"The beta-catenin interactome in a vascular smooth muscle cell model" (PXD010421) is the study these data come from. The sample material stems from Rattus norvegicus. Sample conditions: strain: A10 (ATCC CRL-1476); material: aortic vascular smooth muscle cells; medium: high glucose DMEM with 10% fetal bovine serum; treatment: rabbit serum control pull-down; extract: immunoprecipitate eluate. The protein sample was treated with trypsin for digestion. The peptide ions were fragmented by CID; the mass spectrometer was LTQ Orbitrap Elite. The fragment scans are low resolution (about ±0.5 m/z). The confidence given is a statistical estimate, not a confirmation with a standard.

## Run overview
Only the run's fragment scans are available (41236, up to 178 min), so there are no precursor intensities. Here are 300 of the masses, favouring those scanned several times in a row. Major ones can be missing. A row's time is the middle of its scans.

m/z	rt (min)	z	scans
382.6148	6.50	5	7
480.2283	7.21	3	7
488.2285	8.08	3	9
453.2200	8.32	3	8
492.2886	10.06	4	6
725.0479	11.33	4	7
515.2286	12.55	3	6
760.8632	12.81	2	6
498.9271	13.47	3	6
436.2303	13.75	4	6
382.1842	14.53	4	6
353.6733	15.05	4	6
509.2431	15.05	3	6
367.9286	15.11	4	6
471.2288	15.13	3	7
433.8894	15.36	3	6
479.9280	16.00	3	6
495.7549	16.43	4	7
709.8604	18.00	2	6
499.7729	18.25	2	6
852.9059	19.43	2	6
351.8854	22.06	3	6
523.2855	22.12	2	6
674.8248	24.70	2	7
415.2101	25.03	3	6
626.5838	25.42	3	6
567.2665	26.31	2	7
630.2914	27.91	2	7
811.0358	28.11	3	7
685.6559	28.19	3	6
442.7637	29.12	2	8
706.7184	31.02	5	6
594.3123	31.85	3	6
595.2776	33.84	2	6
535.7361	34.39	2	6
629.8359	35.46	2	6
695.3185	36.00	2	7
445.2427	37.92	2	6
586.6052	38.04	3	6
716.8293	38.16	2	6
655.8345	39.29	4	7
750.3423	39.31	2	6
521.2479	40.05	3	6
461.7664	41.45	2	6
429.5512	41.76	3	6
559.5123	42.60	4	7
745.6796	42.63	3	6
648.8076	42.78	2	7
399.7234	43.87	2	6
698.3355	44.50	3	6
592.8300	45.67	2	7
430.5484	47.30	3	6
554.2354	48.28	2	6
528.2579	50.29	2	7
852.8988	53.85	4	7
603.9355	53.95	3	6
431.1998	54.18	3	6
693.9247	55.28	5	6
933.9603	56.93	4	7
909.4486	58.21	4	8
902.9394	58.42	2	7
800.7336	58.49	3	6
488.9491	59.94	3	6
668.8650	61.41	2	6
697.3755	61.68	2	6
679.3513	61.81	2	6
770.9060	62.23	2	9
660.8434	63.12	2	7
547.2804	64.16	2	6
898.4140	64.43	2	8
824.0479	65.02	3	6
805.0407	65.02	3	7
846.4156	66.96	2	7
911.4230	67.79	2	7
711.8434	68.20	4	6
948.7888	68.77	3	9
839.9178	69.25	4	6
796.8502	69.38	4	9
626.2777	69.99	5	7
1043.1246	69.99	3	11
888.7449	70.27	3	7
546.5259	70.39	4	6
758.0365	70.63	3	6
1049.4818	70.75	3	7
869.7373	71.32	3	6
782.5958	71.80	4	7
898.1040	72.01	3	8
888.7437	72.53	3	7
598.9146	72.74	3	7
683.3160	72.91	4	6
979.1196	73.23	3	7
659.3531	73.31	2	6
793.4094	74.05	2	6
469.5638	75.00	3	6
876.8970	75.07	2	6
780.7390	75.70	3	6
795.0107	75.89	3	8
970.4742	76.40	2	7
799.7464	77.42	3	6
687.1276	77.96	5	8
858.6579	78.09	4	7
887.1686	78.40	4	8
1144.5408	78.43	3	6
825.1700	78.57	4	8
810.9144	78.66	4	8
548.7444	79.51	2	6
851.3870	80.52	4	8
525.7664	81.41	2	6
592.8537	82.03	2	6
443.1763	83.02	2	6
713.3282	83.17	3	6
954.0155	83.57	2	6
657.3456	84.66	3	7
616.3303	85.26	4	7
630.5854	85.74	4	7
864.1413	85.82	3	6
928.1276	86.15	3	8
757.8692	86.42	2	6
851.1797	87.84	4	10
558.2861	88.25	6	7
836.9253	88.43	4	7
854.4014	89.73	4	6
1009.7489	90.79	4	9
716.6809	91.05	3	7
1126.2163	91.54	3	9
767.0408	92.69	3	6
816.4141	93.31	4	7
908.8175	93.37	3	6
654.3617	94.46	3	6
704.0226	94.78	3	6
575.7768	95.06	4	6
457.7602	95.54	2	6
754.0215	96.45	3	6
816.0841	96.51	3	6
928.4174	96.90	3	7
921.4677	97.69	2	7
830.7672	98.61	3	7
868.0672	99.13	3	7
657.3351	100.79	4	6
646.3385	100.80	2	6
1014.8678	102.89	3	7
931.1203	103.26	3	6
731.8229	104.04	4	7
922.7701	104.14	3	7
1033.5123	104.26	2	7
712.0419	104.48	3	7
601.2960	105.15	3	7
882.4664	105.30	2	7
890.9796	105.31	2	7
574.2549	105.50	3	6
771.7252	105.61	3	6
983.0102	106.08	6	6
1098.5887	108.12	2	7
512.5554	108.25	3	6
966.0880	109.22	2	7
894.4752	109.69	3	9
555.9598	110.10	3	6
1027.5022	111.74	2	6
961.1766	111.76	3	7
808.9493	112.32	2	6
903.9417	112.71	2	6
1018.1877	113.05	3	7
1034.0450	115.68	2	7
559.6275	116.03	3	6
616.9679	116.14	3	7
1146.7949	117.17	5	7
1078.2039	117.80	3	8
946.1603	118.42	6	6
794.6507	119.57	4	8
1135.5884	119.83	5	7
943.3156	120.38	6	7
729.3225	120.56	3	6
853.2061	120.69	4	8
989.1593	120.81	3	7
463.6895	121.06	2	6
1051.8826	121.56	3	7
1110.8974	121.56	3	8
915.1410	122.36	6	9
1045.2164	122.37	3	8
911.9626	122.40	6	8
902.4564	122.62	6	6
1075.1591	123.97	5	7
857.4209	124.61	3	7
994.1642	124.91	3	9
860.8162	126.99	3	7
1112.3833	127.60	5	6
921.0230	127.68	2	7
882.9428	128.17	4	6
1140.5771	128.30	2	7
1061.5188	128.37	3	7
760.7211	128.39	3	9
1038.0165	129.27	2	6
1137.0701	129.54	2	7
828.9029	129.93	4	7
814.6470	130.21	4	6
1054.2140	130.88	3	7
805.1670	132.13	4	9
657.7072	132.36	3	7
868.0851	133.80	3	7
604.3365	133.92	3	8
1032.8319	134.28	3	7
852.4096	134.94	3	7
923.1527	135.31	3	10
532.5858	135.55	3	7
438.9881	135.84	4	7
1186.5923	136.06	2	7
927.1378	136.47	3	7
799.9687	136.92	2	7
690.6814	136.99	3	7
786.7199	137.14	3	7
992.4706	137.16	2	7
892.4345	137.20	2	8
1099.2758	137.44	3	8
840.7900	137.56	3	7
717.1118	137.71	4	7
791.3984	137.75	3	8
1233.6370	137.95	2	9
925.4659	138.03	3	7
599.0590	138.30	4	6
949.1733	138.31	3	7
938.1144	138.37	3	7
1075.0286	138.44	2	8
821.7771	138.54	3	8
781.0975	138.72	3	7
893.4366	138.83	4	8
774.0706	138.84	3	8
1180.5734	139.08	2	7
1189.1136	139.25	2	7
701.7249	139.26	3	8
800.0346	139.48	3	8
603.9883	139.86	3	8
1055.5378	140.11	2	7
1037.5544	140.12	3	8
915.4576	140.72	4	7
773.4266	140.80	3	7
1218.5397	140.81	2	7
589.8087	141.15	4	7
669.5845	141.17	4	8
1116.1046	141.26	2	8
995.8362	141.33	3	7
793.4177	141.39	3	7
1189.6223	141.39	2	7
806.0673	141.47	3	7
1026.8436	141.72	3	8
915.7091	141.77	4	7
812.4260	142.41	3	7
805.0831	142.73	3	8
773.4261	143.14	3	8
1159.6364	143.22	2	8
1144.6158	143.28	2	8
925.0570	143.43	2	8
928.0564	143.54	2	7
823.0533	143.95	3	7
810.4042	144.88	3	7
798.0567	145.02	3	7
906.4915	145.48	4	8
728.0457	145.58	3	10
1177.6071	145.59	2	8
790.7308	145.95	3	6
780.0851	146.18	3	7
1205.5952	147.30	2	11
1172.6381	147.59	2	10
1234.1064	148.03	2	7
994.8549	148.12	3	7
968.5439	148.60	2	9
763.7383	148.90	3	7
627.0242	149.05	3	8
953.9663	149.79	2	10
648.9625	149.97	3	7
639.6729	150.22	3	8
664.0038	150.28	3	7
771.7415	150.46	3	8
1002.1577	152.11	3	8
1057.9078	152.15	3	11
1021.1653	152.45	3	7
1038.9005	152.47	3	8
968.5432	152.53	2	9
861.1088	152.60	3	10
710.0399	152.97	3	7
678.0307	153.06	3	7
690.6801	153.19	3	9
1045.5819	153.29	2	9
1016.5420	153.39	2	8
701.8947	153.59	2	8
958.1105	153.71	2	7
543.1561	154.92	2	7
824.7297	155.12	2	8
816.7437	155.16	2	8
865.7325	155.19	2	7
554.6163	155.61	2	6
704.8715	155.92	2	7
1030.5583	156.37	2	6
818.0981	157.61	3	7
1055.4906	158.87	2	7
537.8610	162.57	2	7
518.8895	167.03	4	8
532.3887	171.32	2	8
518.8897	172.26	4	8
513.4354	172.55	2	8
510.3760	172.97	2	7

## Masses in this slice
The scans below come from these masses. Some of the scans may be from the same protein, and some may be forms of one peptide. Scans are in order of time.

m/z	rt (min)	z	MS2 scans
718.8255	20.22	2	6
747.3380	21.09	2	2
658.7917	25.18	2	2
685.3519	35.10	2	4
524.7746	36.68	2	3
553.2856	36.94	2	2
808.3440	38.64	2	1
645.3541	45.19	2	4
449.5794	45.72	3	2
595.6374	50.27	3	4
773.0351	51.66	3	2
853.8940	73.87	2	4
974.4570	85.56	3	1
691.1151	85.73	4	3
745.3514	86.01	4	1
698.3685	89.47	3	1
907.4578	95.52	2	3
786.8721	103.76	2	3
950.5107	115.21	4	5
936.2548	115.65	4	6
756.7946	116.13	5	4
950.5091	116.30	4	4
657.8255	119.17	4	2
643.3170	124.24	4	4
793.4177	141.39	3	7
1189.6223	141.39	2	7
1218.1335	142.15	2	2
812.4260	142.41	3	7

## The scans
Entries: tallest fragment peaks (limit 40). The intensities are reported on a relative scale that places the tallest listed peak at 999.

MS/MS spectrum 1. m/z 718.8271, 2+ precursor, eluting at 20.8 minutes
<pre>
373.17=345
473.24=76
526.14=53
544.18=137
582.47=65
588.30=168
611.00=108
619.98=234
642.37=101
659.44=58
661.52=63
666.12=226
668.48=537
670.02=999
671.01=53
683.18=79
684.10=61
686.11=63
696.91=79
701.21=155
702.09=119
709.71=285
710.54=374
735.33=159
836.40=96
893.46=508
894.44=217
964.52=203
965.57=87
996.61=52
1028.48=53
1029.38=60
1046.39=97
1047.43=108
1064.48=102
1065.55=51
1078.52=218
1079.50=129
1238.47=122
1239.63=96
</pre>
Fragment matches: 373.17 (y3), 473.24 (b4), 526.14 (b5-H2O), 544.18 (b5), 588.30 (y5), 611.00 (y11-H2O^2), 619.98 (y11^2), 659.44 (y12-H2O^2), 668.48 (y12^2), 709.71 (prec-H2O^2), 735.33 (y6), 836.40 (y7), 893.46 (y8), 894.44 (y8+i), 964.52 (y9), 965.57 (y9+i), 1046.39 (b10-H2O), 1047.43 (b10-NH3), 1064.48 (b10), 1065.55 (b10+i), 1078.52 (y10), 1079.50 (y10+i), 1238.47 (y11), 1239.63 (y11+i)
Putative IDs: {"TPC[Carbamidomethyl]NAGTFSQPEK": 0.99}
Source protein: BUB3 mitotic checkpoint protein (Bub3, A0A8I5ZYB5)

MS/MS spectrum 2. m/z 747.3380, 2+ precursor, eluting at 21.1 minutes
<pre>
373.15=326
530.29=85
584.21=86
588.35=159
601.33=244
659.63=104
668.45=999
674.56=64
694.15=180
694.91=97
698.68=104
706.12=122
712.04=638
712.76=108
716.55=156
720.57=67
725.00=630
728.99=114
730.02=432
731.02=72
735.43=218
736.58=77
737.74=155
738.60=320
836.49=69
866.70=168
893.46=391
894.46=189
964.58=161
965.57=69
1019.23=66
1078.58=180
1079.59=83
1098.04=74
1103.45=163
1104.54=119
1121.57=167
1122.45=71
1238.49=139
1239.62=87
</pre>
Compared with scan 1, the neutral mass is about 57.02 Da heavier. Recurring here: scan 1's y5, y6, y7, y8, y9, y10, y11 and y12^2. Moved by the same mass: that scan's b4 to 530.29, b5 to 601.33, b10 to 1121.57.
Fragment matches: 373.15 (y3), 530.29 (b4), 584.21 (b5-NH3), 588.35 (y5), 601.33 (b5), 668.45 (y12^2), 735.43 (y6), 736.58 (y6+i), 738.60 (prec-H2O^2), 836.49 (y7), 893.46 (y8), 894.46 (y8+i), 964.58 (y9), 965.57 (y9+i), 1078.58 (y10), 1079.59 (y10+i), 1103.45 (b10-H2O), 1121.57 (b10), 1122.45 (b10+i), 1238.49 (y11), 1239.62 (y11+i)
Putative IDs: {"[Carbamidomethyl]-TPC[Carbamidomethyl]NAGTFSQPEK": 0.75}
Source protein: BUB3 mitotic checkpoint protein (Bub3, A0A8I5ZYB5), if the peptide is right

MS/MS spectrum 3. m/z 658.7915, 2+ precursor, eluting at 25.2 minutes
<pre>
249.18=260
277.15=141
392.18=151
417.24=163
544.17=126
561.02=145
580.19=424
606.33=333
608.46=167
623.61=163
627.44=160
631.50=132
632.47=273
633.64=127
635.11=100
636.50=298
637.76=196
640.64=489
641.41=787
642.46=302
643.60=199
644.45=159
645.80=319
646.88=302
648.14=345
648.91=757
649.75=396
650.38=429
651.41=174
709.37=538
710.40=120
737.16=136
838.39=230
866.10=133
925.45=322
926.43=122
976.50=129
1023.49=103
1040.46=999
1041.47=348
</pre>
Fragment matches: 249.18 (a2), 277.15 (b2), 392.18 (b3), 417.24 (y3), 580.19 (y4), 709.37 (y5), 710.40 (y5+i), 838.39 (y6), 925.45 (y7), 926.43 (y7+i), 1023.49 (y8-NH3), 1040.46 (y8), 1041.47 (y8+i)
Putative IDs: {"YLDSEEYQNR": 0.99}
Source protein: Small ribosomal subunit protein mS40 (Mrps18b, F6Q5K7)

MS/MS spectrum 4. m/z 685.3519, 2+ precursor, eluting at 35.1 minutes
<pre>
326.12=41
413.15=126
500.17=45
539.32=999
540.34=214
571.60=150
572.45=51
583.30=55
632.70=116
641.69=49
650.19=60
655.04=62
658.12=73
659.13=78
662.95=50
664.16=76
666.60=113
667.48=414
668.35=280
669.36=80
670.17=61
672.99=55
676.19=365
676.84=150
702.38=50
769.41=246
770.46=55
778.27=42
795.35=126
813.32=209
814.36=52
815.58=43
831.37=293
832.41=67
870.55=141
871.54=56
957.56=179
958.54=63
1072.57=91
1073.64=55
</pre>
Fragment matches: 413.15 (b4), 500.17 (b5), 539.32 (y5), 540.34 (y5+i), 583.30 (b6-H2O), 668.35 (y6), 669.36 (y6+i), 676.19 (prec-H2O^2), 702.38 (b7), 769.41 (y7), 770.46 (y7+i), 813.32 (b8-H2O), 831.37 (b8), 832.41 (b8+i), 870.55 (y8), 871.54 (y8+i), 957.56 (y9), 958.54 (y9+i), 1072.57 (y10), 1073.64 (y10+i)
Putative IDs: {"SPLDSTTEPPAVR": 0.99}
Source protein: SEC24 homolog C, COPII coat complex component (Sec24c, A0A0G2K626)

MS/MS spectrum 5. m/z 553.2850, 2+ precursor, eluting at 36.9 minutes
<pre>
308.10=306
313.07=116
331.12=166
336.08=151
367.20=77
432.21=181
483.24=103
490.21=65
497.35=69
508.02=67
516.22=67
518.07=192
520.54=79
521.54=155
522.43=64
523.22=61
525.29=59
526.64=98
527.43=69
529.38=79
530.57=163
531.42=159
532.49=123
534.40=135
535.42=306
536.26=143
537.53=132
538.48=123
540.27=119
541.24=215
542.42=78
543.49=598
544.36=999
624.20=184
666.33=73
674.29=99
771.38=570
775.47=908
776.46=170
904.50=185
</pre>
Fragment matches: 313.07 (b3-H2O or y3-H2O), 331.12 (b3 or y3), 432.21 (y4), 544.36 (prec-H2O^2), 674.29 (b6), 775.47 (y7), 776.46 (y7+i), 904.50 (y8)
Putative IDs: {"[Carbamidomethyl]-GSEPFVTGVR": 0.50, "GSE[Carbamidomethyl]PFVTGVR": 0.05}
The peaks do not settle the modification site.
Source protein: SEC24 homolog C, COPII coat complex component (Sec24c, A0A0G2K626), if the peptide is right

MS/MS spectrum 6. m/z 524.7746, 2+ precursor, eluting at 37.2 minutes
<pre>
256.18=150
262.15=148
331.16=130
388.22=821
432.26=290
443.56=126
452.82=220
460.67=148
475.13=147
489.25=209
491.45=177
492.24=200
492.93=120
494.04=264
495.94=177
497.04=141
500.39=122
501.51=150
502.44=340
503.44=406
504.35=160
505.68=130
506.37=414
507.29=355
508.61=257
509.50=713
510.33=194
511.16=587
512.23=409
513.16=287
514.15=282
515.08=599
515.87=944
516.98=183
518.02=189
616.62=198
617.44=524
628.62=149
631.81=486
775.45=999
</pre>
Fragment matches: 256.18 (b3-H2O or y2-H2O), 331.16 (y3), 388.22 (y7^2), 432.26 (y4), 452.82 (y8^2), 515.87 (prec-H2O^2), 617.44 (b6), 775.45 (y7)
Putative IDs: {"GSEPFVTGVR": 0.99}
Source protein: SEC24 homolog C, COPII coat complex component (Sec24c, A0A0G2K626)

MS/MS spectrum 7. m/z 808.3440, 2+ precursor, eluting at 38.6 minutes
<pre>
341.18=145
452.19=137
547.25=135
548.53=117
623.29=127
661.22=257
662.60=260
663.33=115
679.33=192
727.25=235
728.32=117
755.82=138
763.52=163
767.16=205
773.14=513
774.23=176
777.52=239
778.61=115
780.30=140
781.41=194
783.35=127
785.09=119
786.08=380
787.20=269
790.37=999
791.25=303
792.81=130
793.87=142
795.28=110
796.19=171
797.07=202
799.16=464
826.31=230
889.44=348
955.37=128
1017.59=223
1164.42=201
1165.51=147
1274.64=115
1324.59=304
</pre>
Fragment matches: 452.19 (b3), 547.25 (y4), 661.22 (y5), 727.25 (b5), 728.32 (b5+i), 790.37 (y6), 791.25 (y6+i), 799.16 (prec-H2O^2), 826.31 (b6), 889.44 (y7), 955.37 (b7), 1017.59 (y8), 1164.42 (y9), 1165.51 (y9+i), 1324.59 (y10)
Putative IDs: {"[Carbamidomethyl]-YAC[Carbamidomethyl]FQVENDQER": 0.70}
Source protein: SEC24 homolog C, COPII coat complex component (Sec24c, A0A0G2K626), if the peptide is right

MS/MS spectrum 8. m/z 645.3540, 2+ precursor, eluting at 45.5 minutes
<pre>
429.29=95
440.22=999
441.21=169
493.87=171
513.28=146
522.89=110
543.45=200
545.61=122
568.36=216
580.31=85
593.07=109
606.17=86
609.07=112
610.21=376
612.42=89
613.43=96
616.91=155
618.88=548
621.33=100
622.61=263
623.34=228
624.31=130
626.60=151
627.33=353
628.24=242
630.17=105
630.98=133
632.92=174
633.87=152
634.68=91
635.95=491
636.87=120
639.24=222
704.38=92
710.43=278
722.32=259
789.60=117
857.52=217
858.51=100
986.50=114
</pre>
Fragment matches: 429.29 (y8^2), 440.22 (y4), 441.21 (y4+i), 493.87 (y9^2), 543.45 (y10^2), 568.36 (y5), 580.31 (b5), 616.91 (y11^2), 623.34 (a6), 635.95 (prec-H2O^2), 639.24 (y6), 704.38 (b7-H2O), 710.43 (y7), 722.32 (b7), 857.52 (y8), 858.51 (y8+i), 986.50 (y9)
Putative IDs: {"GFVEFAAKPPAR": 0.99}
Source protein: Paraspeckle component 1 (Pspc1, Q4KLH4)

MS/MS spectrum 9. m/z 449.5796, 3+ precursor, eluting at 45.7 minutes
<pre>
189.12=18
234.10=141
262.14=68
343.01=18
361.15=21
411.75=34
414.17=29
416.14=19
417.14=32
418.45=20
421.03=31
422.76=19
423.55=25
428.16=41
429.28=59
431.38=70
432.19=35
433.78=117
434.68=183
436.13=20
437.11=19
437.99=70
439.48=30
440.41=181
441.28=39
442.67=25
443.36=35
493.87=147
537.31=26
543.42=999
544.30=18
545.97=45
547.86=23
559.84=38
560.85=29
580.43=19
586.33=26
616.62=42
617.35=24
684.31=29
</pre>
Against scan 8, the neutral mass is about 57.02 Da heavier. The peaks in common include that scan's y4, y8^2 and y10^2.
Fragment matches: 234.10 (a2), 262.14 (b2), 361.15 (b3), 429.28 (y8^2), 440.41 (y4), 441.28 (y4+i), 493.87 (y9^2 or b9-H2O^2), 543.42 (y10^2)
Putative IDs: {"[Carbamidomethyl]-GFVEFAAKPPAR": 0.75}
Source protein: Paraspeckle component 1 (Pspc1, Q4KLH4), if the peptide is right

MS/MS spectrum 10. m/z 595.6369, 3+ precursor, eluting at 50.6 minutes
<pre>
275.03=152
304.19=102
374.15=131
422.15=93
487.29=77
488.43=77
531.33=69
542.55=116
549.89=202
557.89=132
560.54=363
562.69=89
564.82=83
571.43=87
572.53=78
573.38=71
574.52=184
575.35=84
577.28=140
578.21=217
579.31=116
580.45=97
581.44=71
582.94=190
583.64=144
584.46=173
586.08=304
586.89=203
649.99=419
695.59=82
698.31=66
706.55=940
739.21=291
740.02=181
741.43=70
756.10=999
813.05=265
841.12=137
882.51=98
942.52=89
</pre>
Fragment matches: 275.03 (b2), 304.19 (y2), 374.15 (b3), 422.15 (b7^2), 487.29 (b4), 549.89 (y9^2), 557.89 (y14^3), 582.94 (b10-H2O^2), 584.46 (y10-H2O^2), 649.99 (y11^2), 698.31 (y6-H2O), 706.55 (y12^2), 741.43 (b13^2), 756.10 (y13^2), 942.52 (y8)
Putative IDs: {"NC[Carbamidomethyl]VLLSRPEISPDER": 0.90}
Source protein: SEC24 homolog D, COPII coat complex component (ENSRNOG00000070921, A0A8I6AII2)

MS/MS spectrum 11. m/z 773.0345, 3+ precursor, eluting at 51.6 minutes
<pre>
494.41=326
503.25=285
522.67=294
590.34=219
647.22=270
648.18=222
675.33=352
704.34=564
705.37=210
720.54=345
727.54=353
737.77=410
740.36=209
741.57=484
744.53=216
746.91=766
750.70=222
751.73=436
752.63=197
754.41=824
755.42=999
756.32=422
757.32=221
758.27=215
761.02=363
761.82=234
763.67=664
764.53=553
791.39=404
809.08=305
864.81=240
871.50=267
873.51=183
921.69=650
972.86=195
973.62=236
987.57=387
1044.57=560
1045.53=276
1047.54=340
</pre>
Fragment matches: 494.41 (y11^2), 522.67 (y12^2), 590.34 (y6), 647.22 (y7), 704.34 (y8), 705.37 (y8+i), 791.39 (y9), 809.08 (y18^2), 921.69 (y20^2), 987.57 (y11), 1044.57 (y12), 1045.53 (y12+i)
Putative IDs: {"TGSETPQAPM[Oxidation]SAVGPVSGGPGGFGR": 0.90}
Source protein: Paraspeckle component 1 (Pspc1, Q4KLH4)

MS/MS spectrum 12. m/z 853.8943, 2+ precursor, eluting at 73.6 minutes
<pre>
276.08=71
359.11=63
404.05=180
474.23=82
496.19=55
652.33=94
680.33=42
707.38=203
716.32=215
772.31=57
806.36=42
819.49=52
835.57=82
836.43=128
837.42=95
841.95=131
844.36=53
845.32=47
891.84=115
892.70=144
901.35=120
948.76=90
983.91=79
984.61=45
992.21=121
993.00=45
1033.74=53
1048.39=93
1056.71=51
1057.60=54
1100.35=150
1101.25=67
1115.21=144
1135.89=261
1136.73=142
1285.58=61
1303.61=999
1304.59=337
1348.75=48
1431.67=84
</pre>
Fragment matches: 276.08 (b2), 404.05 (b3), 496.19 (y4), 652.33 (y11^2), 707.38 (y12-H2O^2), 716.32 (y12^2), 772.31 (y6), 806.36 (b7), 901.35 (y7), 1048.39 (y8), 1285.58 (y11-H2O), 1303.61 (y11), 1304.59 (y11+i), 1431.67 (y12)
Putative IDs: {"[Carbamidomethyl]-FAQPGTFEFEYASR": 0.40}
Source protein: Paraspeckle component 1 (Pspc1, Q4KLH4), if the peptide is right

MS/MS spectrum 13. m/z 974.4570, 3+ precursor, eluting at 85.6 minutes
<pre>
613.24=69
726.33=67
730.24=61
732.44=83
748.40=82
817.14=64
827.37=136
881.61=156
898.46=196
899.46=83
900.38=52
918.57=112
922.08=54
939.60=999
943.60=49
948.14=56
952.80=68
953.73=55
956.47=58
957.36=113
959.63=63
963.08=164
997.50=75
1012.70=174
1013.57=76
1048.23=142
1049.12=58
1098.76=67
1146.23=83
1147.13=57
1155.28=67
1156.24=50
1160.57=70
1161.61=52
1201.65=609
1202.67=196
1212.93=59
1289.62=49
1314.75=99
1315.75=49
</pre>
Fragment matches: 613.24 (y4), 726.33 (y5), 817.14 (b14^2), 827.37 (y6), 881.61 (b15^2), 898.46 (y7), 899.46 (y7+i), 963.08 (b16^2), 997.50 (y8), 1012.70 (b17^2), 1048.23 (b18^2), 1098.76 (b19^2), 1146.23 (b20-H2O^2), 1155.28 (b20^2), 1160.57 (y9), 1161.61 (y9+i), 1289.62 (y10)
Putative IDs: {"LDHYEKPELSLGSYEYVATLDYC[Carbamidomethyl]R": 0.90}
Source protein: SEC24 homolog D, COPII coat complex component (ENSRNOG00000070921, A0A8I6AII2)

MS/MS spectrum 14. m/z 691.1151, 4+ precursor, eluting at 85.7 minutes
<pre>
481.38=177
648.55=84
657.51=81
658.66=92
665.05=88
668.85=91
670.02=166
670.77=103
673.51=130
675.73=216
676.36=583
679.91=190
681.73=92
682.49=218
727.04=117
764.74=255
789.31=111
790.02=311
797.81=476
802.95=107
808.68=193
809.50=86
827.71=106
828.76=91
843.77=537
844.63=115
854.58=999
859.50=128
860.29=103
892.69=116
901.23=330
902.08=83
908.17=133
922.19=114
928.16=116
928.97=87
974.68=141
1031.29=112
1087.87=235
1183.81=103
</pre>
Fragment matches: 676.36 (b6-NH3), 843.77 (b15^2 or b22^3), 892.69 (y15^2), 901.23 (b16^2), 928.16 (y16^2), 974.68 (b17^2), 1031.29 (b18^2), 1087.87 (b19^2), 1183.81 (y21^2)
Putative IDs: {"[Carbamidomethyl]-KPLPEADVAEIQHAEDFLIKPESK": 0.35}
Source protein: H/ACA ribonucleoprotein complex subunit DKC1 (Dkc1, P40615), if the peptide is right

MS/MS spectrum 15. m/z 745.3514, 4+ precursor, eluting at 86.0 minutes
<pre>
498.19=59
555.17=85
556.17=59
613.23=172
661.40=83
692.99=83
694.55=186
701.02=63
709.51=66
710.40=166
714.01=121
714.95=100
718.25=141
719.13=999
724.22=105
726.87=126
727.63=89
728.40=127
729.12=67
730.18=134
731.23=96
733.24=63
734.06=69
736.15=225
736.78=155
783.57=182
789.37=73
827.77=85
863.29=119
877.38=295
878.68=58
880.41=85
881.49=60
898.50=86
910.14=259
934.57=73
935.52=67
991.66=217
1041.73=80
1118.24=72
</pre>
Fragment matches: 498.19 (y3), 613.23 (y4), 694.55 (b17^3), 726.87 (y11^2), 880.41 (y7-H2O), 898.50 (y7), 910.14 (b15^2), 991.66 (b16^2), 1118.24 (b19-H2O^2)
Putative IDs: {"[Carbamidomethyl]-LDHYEKPELSLGSYEYVATLDYC[Carbamidomethyl]R": 0.25, "LDH[Carbamidomethyl]YEKPELSLGSYEYVATLDYC[Carbamidomethyl]R": 0.05}
The peaks do not settle the modification site.
Source protein: SEC24 homolog D, COPII coat complex component (ENSRNOG00000070921, A0A8I6AII2), if the peptide is right

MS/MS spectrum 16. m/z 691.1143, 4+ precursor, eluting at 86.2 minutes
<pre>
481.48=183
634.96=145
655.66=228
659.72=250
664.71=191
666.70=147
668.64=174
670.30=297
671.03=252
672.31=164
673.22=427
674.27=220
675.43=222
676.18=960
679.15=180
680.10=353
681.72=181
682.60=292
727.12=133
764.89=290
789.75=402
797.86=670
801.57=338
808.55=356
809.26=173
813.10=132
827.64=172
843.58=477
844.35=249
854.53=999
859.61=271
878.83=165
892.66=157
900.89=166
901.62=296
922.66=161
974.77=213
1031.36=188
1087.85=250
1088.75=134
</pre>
Fragment matches: none made
Putative IDs: not identified

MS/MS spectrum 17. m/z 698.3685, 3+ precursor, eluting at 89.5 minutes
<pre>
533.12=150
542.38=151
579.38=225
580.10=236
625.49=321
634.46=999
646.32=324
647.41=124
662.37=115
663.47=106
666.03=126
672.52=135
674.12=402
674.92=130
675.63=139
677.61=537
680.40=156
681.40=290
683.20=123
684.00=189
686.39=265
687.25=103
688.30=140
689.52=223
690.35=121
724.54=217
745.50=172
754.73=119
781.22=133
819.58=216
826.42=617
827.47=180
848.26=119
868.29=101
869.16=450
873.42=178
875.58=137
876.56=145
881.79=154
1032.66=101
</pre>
Fragment matches: 533.12 (y4), 542.38 (y9^2), 625.49 (y11-H2O^2), 634.46 (y11^2), 646.32 (y5), 647.41 (y5+i), 666.03 (b12-H2O^2), 724.54 (b13^2), 745.50 (y6), 781.22 (b14^2), 826.42 (b7), 827.47 (b7+i), 873.42 (y7)
Putative IDs: {"[Carbamidomethyl]-KLDPDSIPSPIQVIENDR": 0.20, "KLDPD[Carbamidomethyl]SIPSPIQVIENDR": 0.10}
The peaks do not settle the modification site.
Source protein: SEC24 homolog D, COPII coat complex component (ENSRNOG00000070921, A0A8I6AII2), if the peptide is right

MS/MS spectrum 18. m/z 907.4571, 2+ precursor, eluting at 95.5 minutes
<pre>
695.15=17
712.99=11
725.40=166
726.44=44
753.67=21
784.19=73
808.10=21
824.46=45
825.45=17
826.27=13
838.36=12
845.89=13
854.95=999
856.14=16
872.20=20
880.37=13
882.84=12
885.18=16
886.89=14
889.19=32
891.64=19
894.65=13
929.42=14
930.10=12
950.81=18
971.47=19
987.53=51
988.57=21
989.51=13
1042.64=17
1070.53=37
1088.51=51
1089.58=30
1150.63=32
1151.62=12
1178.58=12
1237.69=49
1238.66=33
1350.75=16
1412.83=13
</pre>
Fragment matches: 725.40 (y6), 726.44 (y6+i), 824.46 (y7), 825.45 (y7+i), 987.53 (y8), 988.57 (y8+i), 1070.53 (b9-H2O), 1088.51 (b9), 1089.58 (b9+i), 1150.63 (y9), 1151.62 (y9+i), 1237.69 (y10), 1238.66 (y10+i)
Putative IDs: {"EYGLLSYYVPQVEPR isolated at M+1": 0.80}
Source protein: Small ribosomal subunit protein mS40 (Mrps18b, F6Q5K7), if the peptide is right

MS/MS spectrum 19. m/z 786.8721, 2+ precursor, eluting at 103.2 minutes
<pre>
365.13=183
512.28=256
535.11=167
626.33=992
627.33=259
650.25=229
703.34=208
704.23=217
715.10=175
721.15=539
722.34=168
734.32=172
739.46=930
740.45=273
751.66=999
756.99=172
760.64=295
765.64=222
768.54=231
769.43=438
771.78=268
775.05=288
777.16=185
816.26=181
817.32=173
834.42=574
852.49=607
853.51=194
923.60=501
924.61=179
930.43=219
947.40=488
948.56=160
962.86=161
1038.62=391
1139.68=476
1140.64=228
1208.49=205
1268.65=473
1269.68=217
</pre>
Fragment matches: 365.13 (y3), 512.28 (y4), 535.11 (b4), 626.33 (y5), 627.33 (y5+i), 650.25 (b5), 703.34 (b6-H2O), 715.10 (y12^2), 721.15 (b6), 722.34 (b6+i), 739.46 (y6), 740.45 (y6+i), 816.26 (b7-H2O), 834.42 (b7), 852.49 (y7), 853.51 (y7+i), 923.60 (y8), 924.61 (y8+i), 947.40 (b8), 948.56 (b8+i), 1038.62 (y9), 1139.68 (y10), 1140.64 (y10+i), 1208.49 (b10), 1268.65 (y11), 1269.68 (y11+i)
Putative IDs: {"[Carbamidomethyl]-SC[Carbamidomethyl]ETDALINFFAK": 0.70}
Source protein: SEC24 homolog D, COPII coat complex component (ENSRNOG00000070921, A0A8I6AII2), if the peptide is right

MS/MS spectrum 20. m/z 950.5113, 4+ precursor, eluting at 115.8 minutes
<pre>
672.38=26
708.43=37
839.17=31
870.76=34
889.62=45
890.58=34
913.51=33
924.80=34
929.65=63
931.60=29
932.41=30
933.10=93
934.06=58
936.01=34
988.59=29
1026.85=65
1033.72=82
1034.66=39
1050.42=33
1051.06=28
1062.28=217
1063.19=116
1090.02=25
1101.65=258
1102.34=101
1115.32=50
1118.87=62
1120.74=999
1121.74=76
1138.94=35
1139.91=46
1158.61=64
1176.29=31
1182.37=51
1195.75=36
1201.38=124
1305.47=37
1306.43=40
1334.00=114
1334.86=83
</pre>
Fragment matches: 708.43 (b6), 931.60 (b9-H2O), 1033.72 (y19^2 or b28^3), 1101.65 (y31^3)
Putative IDs: {"[Carbamidomethyl]-QAQIPLAAVIKPFADIPSNETPLYLVNHGESGPVR": 0.30}
Source protein: SEC24 homolog D, COPII coat complex component (ENSRNOG00000070921, A0A8I6AII2), if the peptide is right

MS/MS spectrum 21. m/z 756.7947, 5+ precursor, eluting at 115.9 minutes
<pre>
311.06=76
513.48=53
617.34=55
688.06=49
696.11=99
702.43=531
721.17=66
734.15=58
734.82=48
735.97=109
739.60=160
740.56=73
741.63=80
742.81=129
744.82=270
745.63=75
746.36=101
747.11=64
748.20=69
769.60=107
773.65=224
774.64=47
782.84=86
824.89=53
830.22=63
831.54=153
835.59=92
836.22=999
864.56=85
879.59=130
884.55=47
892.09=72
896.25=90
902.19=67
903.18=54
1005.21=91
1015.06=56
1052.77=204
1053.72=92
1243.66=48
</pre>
Fragment matches: none made
Putative IDs: no reliable match

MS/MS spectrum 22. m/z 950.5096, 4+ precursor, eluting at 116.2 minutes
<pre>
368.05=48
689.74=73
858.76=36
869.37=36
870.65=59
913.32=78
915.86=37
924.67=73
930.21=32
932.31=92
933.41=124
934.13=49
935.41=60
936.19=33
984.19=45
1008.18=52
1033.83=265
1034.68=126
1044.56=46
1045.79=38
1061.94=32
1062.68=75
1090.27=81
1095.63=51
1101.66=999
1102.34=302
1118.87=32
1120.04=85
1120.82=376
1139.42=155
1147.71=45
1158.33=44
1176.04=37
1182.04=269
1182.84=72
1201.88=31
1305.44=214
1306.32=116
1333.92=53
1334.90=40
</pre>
Fragment matches: none made
Putative IDs: no reliable match

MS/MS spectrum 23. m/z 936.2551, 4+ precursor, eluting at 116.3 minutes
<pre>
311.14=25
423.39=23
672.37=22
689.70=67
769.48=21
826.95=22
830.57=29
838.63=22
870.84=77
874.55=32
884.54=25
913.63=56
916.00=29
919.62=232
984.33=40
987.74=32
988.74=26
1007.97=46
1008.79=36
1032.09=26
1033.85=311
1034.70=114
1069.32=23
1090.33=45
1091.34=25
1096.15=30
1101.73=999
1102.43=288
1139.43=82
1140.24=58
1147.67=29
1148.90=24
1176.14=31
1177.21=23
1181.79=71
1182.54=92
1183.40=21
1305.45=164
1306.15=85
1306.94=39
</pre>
Fragment matches: 311.14 (b3-NH3), 769.48 (y14^2), 874.55 (b9-H2O), 884.54 (y16^2), 1033.85 (y19^2 or b29^3), 1090.33 (y20^2), 1101.73 (y31^3), 1139.43 (y32^3 or y21-NH3^2), 1181.79 (y33^3), 1305.45 (y24^2)
Putative IDs: {"QAQIPLAAVIKPFADIPSNETPLYLVNHGESGPVR": 0.90}
Source protein: SEC24 homolog D, COPII coat complex component (ENSRNOG00000070921, A0A8I6AII2)

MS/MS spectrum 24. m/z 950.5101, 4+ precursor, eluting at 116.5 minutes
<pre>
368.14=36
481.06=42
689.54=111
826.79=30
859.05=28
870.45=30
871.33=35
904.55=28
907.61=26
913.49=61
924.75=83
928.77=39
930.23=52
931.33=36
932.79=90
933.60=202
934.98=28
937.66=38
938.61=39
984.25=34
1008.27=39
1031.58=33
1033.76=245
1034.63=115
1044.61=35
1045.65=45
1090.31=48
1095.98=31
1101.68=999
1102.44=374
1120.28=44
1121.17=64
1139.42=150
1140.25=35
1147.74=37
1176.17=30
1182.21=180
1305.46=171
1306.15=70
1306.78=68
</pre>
Fragment matches: none made
Putative IDs: no confident match

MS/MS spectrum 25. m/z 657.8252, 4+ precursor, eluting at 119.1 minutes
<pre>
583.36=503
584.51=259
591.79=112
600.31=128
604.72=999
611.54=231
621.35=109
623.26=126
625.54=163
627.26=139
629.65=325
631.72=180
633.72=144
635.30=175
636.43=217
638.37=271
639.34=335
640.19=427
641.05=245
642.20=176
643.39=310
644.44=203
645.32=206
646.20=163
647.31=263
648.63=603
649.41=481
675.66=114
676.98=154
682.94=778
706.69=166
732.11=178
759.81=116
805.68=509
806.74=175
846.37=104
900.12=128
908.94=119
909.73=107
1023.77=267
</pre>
Fragment matches: none made
Putative IDs: not identified

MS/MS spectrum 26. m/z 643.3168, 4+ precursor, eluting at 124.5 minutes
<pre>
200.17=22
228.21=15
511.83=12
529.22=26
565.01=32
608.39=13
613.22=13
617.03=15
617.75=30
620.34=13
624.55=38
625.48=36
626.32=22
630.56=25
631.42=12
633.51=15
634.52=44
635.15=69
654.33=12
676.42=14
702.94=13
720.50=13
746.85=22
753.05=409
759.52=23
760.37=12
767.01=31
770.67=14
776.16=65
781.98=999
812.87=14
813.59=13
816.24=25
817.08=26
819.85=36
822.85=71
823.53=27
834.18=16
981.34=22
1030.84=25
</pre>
Fragment matches: 200.17 (a2), 529.22 (y5), 759.52 (y13^2), 767.01 (b14^2), 816.24 (y14^2)
Putative IDs: {"NLSPVVSNELLEQAFSQFGPVEK with a calcium ion in place of two protons (+37.947 Da) (unlocalised)": 0.40}
Source protein: Paraspeckle component 1 (Pspc1, Q4KLH4), if the peptide is right

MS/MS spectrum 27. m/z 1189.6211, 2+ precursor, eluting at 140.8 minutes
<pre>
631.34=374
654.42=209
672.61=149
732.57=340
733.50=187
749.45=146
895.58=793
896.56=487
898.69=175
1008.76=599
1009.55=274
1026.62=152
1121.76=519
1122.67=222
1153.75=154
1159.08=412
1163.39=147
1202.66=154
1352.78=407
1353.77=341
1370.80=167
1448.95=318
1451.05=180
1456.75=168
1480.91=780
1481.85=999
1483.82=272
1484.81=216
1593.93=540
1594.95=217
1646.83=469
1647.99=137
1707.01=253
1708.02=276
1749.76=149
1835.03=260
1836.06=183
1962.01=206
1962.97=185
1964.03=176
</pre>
Fragment matches: 631.34 (y6), 654.42 (b7-H2O), 732.57 (y7), 733.50 (y7+i), 895.58 (y8), 896.56 (y8+i), 898.69 (b9), 1008.76 (y9), 1026.62 (b10), 1121.76 (y10), 1122.67 (y10+i), 1352.78 (y12), 1353.77 (y12+i), 1370.80 (b13), 1480.91 (y13), 1483.82 (b14), 1484.81 (b14+i), 1593.93 (y14), 1594.95 (y14+i), 1646.83 (b15), 1647.99 (b15+i), 1707.01 (y15), 1708.02 (y15+i), 1835.03 (y17), 1836.06 (y17+i), 1962.01 (b18), 1962.97 (b18+i)
Putative IDs: {"LSEDVGALIQC[Carbamidomethyl]ALLYTTIGGQR": 0.99}
Source protein: SEC24 homolog D, COPII coat complex component (ENSRNOG00000070921, A0A8I6AII2)

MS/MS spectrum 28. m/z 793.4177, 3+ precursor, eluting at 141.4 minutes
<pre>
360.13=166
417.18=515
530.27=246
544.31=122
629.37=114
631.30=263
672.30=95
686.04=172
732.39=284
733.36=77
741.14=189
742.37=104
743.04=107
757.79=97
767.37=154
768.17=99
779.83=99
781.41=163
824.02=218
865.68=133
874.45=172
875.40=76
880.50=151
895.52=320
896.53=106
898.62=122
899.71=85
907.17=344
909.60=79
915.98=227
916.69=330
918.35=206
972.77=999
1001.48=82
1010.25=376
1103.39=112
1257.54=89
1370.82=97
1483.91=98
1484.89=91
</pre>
Same neutral mass as scan 27, in a different charge state. Shared peaks include that scan's b13, y6, y7 and y8.
Fragment matches: 360.13 (y3), 417.18 (y4), 530.27 (y5), 544.31 (b5), 629.37 (b12^2), 631.30 (y6), 672.30 (b7), 686.04 (b13^2), 732.39 (y7), 741.14 (y13^2), 767.37 (b8-H2O), 768.17 (b8-H2O+i), 824.02 (b15^2), 865.68 (b16-H2O^2), 874.45 (b16^2), 880.50 (b9-H2O or y16-H2O^2), 895.52 (y8), 896.53 (y8+i), 915.98 (b17-H2O^2), 918.35 (y17^2), 972.77 (b18-H2O^2), 1001.48 (b19-H2O^2 or b19-NH3^2), 1010.25 (b19^2), 1257.54 (b12), 1370.82 (b13)
Putative IDs: {"LSEDVGALIQC[Carbamidomethyl]ALLYTTIGGQR": 0.99}
Source protein: SEC24 homolog D, COPII coat complex component (ENSRNOG00000070921, A0A8I6AII2)

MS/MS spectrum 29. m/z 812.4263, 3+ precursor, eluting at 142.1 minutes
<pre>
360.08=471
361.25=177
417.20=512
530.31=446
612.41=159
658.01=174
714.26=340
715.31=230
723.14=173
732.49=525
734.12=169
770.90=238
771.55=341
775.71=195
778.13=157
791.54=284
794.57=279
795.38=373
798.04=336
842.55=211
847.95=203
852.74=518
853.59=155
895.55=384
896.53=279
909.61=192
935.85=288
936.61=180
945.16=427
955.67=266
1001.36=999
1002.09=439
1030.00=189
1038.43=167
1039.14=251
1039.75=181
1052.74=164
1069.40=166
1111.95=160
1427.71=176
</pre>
Fragment matches: 360.08 (y3), 417.20 (y4), 530.31 (y5), 658.01 (b12^2), 714.26 (b13^2), 732.49 (y7), 770.90 (b14^2), 842.55 (b8), 852.74 (b15^2), 895.55 (y8), 896.53 (y8+i), 955.67 (b9), 1001.36 (b18-H2O^2), 1038.43 (b19^2), 1427.71 (b13)
Putative IDs: {"[Carbamidomethyl]-LSEDVGALIQC[Carbamidomethyl]ALLYTTIGGQR": 0.30}
Source protein: SEC24 homolog D, COPII coat complex component (ENSRNOG00000070921, A0A8I6AII2), if the peptide is right

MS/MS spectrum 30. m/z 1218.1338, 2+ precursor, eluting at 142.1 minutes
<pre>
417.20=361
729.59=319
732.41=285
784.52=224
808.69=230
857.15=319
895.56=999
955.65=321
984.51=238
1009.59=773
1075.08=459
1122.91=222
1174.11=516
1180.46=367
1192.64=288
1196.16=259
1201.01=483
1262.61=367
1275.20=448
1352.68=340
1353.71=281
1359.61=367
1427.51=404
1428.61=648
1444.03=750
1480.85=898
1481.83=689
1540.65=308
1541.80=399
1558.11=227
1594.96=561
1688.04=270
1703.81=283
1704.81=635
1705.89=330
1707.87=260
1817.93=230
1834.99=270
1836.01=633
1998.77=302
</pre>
Fragment matches: 417.20 (y4), 729.59 (b7), 732.41 (y7), 895.56 (y8), 955.65 (b9), 1192.64 (y11), 1352.68 (y12), 1353.71 (y12+i), 1427.51 (b13), 1480.85 (y13), 1481.83 (y13+i), 1540.65 (b14), 1703.81 (b15), 1817.93 (y17-NH3), 1834.99 (y17)
Putative IDs: {"[Carbamidomethyl]-LSEDVGALIQC[Carbamidomethyl]ALLYTTIGGQR": 0.40}
Source protein: SEC24 homolog D, COPII coat complex component (ENSRNOG00000070921, A0A8I6AII2), if the peptide is right

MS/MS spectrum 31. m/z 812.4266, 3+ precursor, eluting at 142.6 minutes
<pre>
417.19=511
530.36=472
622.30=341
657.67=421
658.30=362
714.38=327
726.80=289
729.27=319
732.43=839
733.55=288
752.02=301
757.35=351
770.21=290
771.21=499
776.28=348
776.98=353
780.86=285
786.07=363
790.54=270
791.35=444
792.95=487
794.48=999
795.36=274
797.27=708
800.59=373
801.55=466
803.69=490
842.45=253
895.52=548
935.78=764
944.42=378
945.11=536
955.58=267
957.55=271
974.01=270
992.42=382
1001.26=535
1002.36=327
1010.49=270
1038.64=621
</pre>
Fragment matches: 417.19 (y4), 530.36 (y5), 622.30 (b11^2), 658.30 (b6), 714.38 (b13^2), 729.27 (b7), 732.43 (y7), 733.55 (y7+i), 771.21 (b14^2), 842.45 (b8), 895.52 (y8), 955.58 (b9), 1010.49 (b18^2), 1038.64 (b19^2)
Putative IDs: {"[Carbamidomethyl]-LSEDVGALIQC[Carbamidomethyl]ALLYTTIGGQR": 0.35}
Source protein: SEC24 homolog D, COPII coat complex component (ENSRNOG00000070921, A0A8I6AII2), if the peptide is right

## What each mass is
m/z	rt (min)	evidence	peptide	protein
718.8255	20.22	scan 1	TPC[Carbamidomethyl]NAGTFSQPEK	Bub3
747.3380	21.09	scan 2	[Carbamidomethyl]-TPC[Carbamidomethyl]NAGTFSQPEK (uncertain)	Bub3, if the peptide is right
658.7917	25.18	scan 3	YLDSEEYQNR	Mrps18b
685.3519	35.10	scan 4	SPLDSTTEPPAVR	Sec24c
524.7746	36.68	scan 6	GSEPFVTGVR	Sec24c
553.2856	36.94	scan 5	[Carbamidomethyl]-GSEPFVTGVR (uncertain)	Sec24c, if the peptide is right
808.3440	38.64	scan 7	[Carbamidomethyl]-YAC[Carbamidomethyl]FQVENDQER (uncertain)	Sec24c, if the peptide is right
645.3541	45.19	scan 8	GFVEFAAKPPAR	Pspc1
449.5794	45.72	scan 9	[Carbamidomethyl]-GFVEFAAKPPAR (uncertain)	Pspc1, if the peptide is right
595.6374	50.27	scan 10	NC[Carbamidomethyl]VLLSRPEISPDER	SEC24 homolog D, COPII coat complex component (A0A8I6AII2)
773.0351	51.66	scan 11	TGSETPQAPM[Oxidation]SAVGPVSGGPGGFGR	Pspc1
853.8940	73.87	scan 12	[Carbamidomethyl]-FAQPGTFEFEYASR (only a guess)	Pspc1, if the peptide is right
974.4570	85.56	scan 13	LDHYEKPELSLGSYEYVATLDYC[Carbamidomethyl]R	SEC24 homolog D, COPII coat complex component (A0A8I6AII2)
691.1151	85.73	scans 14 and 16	[Carbamidomethyl]-KPLPEADVAEIQHAEDFLIKPESK (only a guess)	Dkc1, if the peptide is right
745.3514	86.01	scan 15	[Carbamidomethyl]-LDHYEKPELSLGSYEYVATLDYC[Carbamidomethyl]R (only a guess)	SEC24 homolog D, COPII coat complex component (A0A8I6AII2), if the peptide is right
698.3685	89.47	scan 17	[Carbamidomethyl]-KLDPDSIPSPIQVIENDR (only a guess)	SEC24 homolog D, COPII coat complex component (A0A8I6AII2), if the peptide is right
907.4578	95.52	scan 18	EYGLLSYYVPQVEPR isolated at M+1 (uncertain)	Mrps18b, if the peptide is right
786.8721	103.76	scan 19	[Carbamidomethyl]-SC[Carbamidomethyl]ETDALINFFAK (uncertain)	SEC24 homolog D, COPII coat complex component (A0A8I6AII2), if the peptide is right
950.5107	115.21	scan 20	[Carbamidomethyl]-QAQIPLAAVIKPFADIPSNETPLYLVNHGESGPVR (only a guess)	SEC24 homolog D, COPII coat complex component (A0A8I6AII2), if the peptide is right
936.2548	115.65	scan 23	QAQIPLAAVIKPFADIPSNETPLYLVNHGESGPVR	SEC24 homolog D, COPII coat complex component (A0A8I6AII2)
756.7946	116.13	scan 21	unknown	-
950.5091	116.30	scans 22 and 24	unknown	-
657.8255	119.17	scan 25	unknown	-
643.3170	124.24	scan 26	NLSPVVSNELLEQAFSQFGPVEK and a calcium ion in place of two protons (+37.947 Da), position not fixed by the fragments (only a guess)	Pspc1, if the peptide is right
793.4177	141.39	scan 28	LSEDVGALIQC[Carbamidomethyl]ALLYTTIGGQR	SEC24 homolog D, COPII coat complex component (A0A8I6AII2)
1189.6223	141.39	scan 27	LSEDVGALIQC[Carbamidomethyl]ALLYTTIGGQR	SEC24 homolog D, COPII coat complex component (A0A8I6AII2)
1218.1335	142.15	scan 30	[Carbamidomethyl]-LSEDVGALIQC[Carbamidomethyl]ALLYTTIGGQR (only a guess)	SEC24 homolog D, COPII coat complex component (A0A8I6AII2), if the peptide is right
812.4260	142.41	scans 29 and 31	[Carbamidomethyl]-LSEDVGALIQC[Carbamidomethyl]ALLYTTIGGQR (only a guess)	SEC24 homolog D, COPII coat complex component (A0A8I6AII2), if the peptide is right

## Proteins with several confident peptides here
- Scans 4 and 6: 2 peptides of SEC24 homolog C, COPII coat complex component (Sec24c, A0A0G2K626). These scans cover residues 365-374 and 981-993 of its 1118 residues. Scans 5 and 7 may belong here too.
- Scans 8 and 11: 2 peptides of Paraspeckle component 1 (Pspc1, Q4KLH4). These scans cover residues 198-209 and 482-506 of its 522 residues. Scans 9, 12 and 26 may belong here too.
- Scans 10, 13, 23, 27 and 28: 4 peptides of SEC24 homolog D, COPII coat complex component (ENSRNOG00000070921, A0A8I6AII2). These scans cover residues 348-382, 429-452, 757-778 and 872-886 of its 1052 residues. Scans 15, 17, 19, 20, 29, 30 and 31 may belong here too.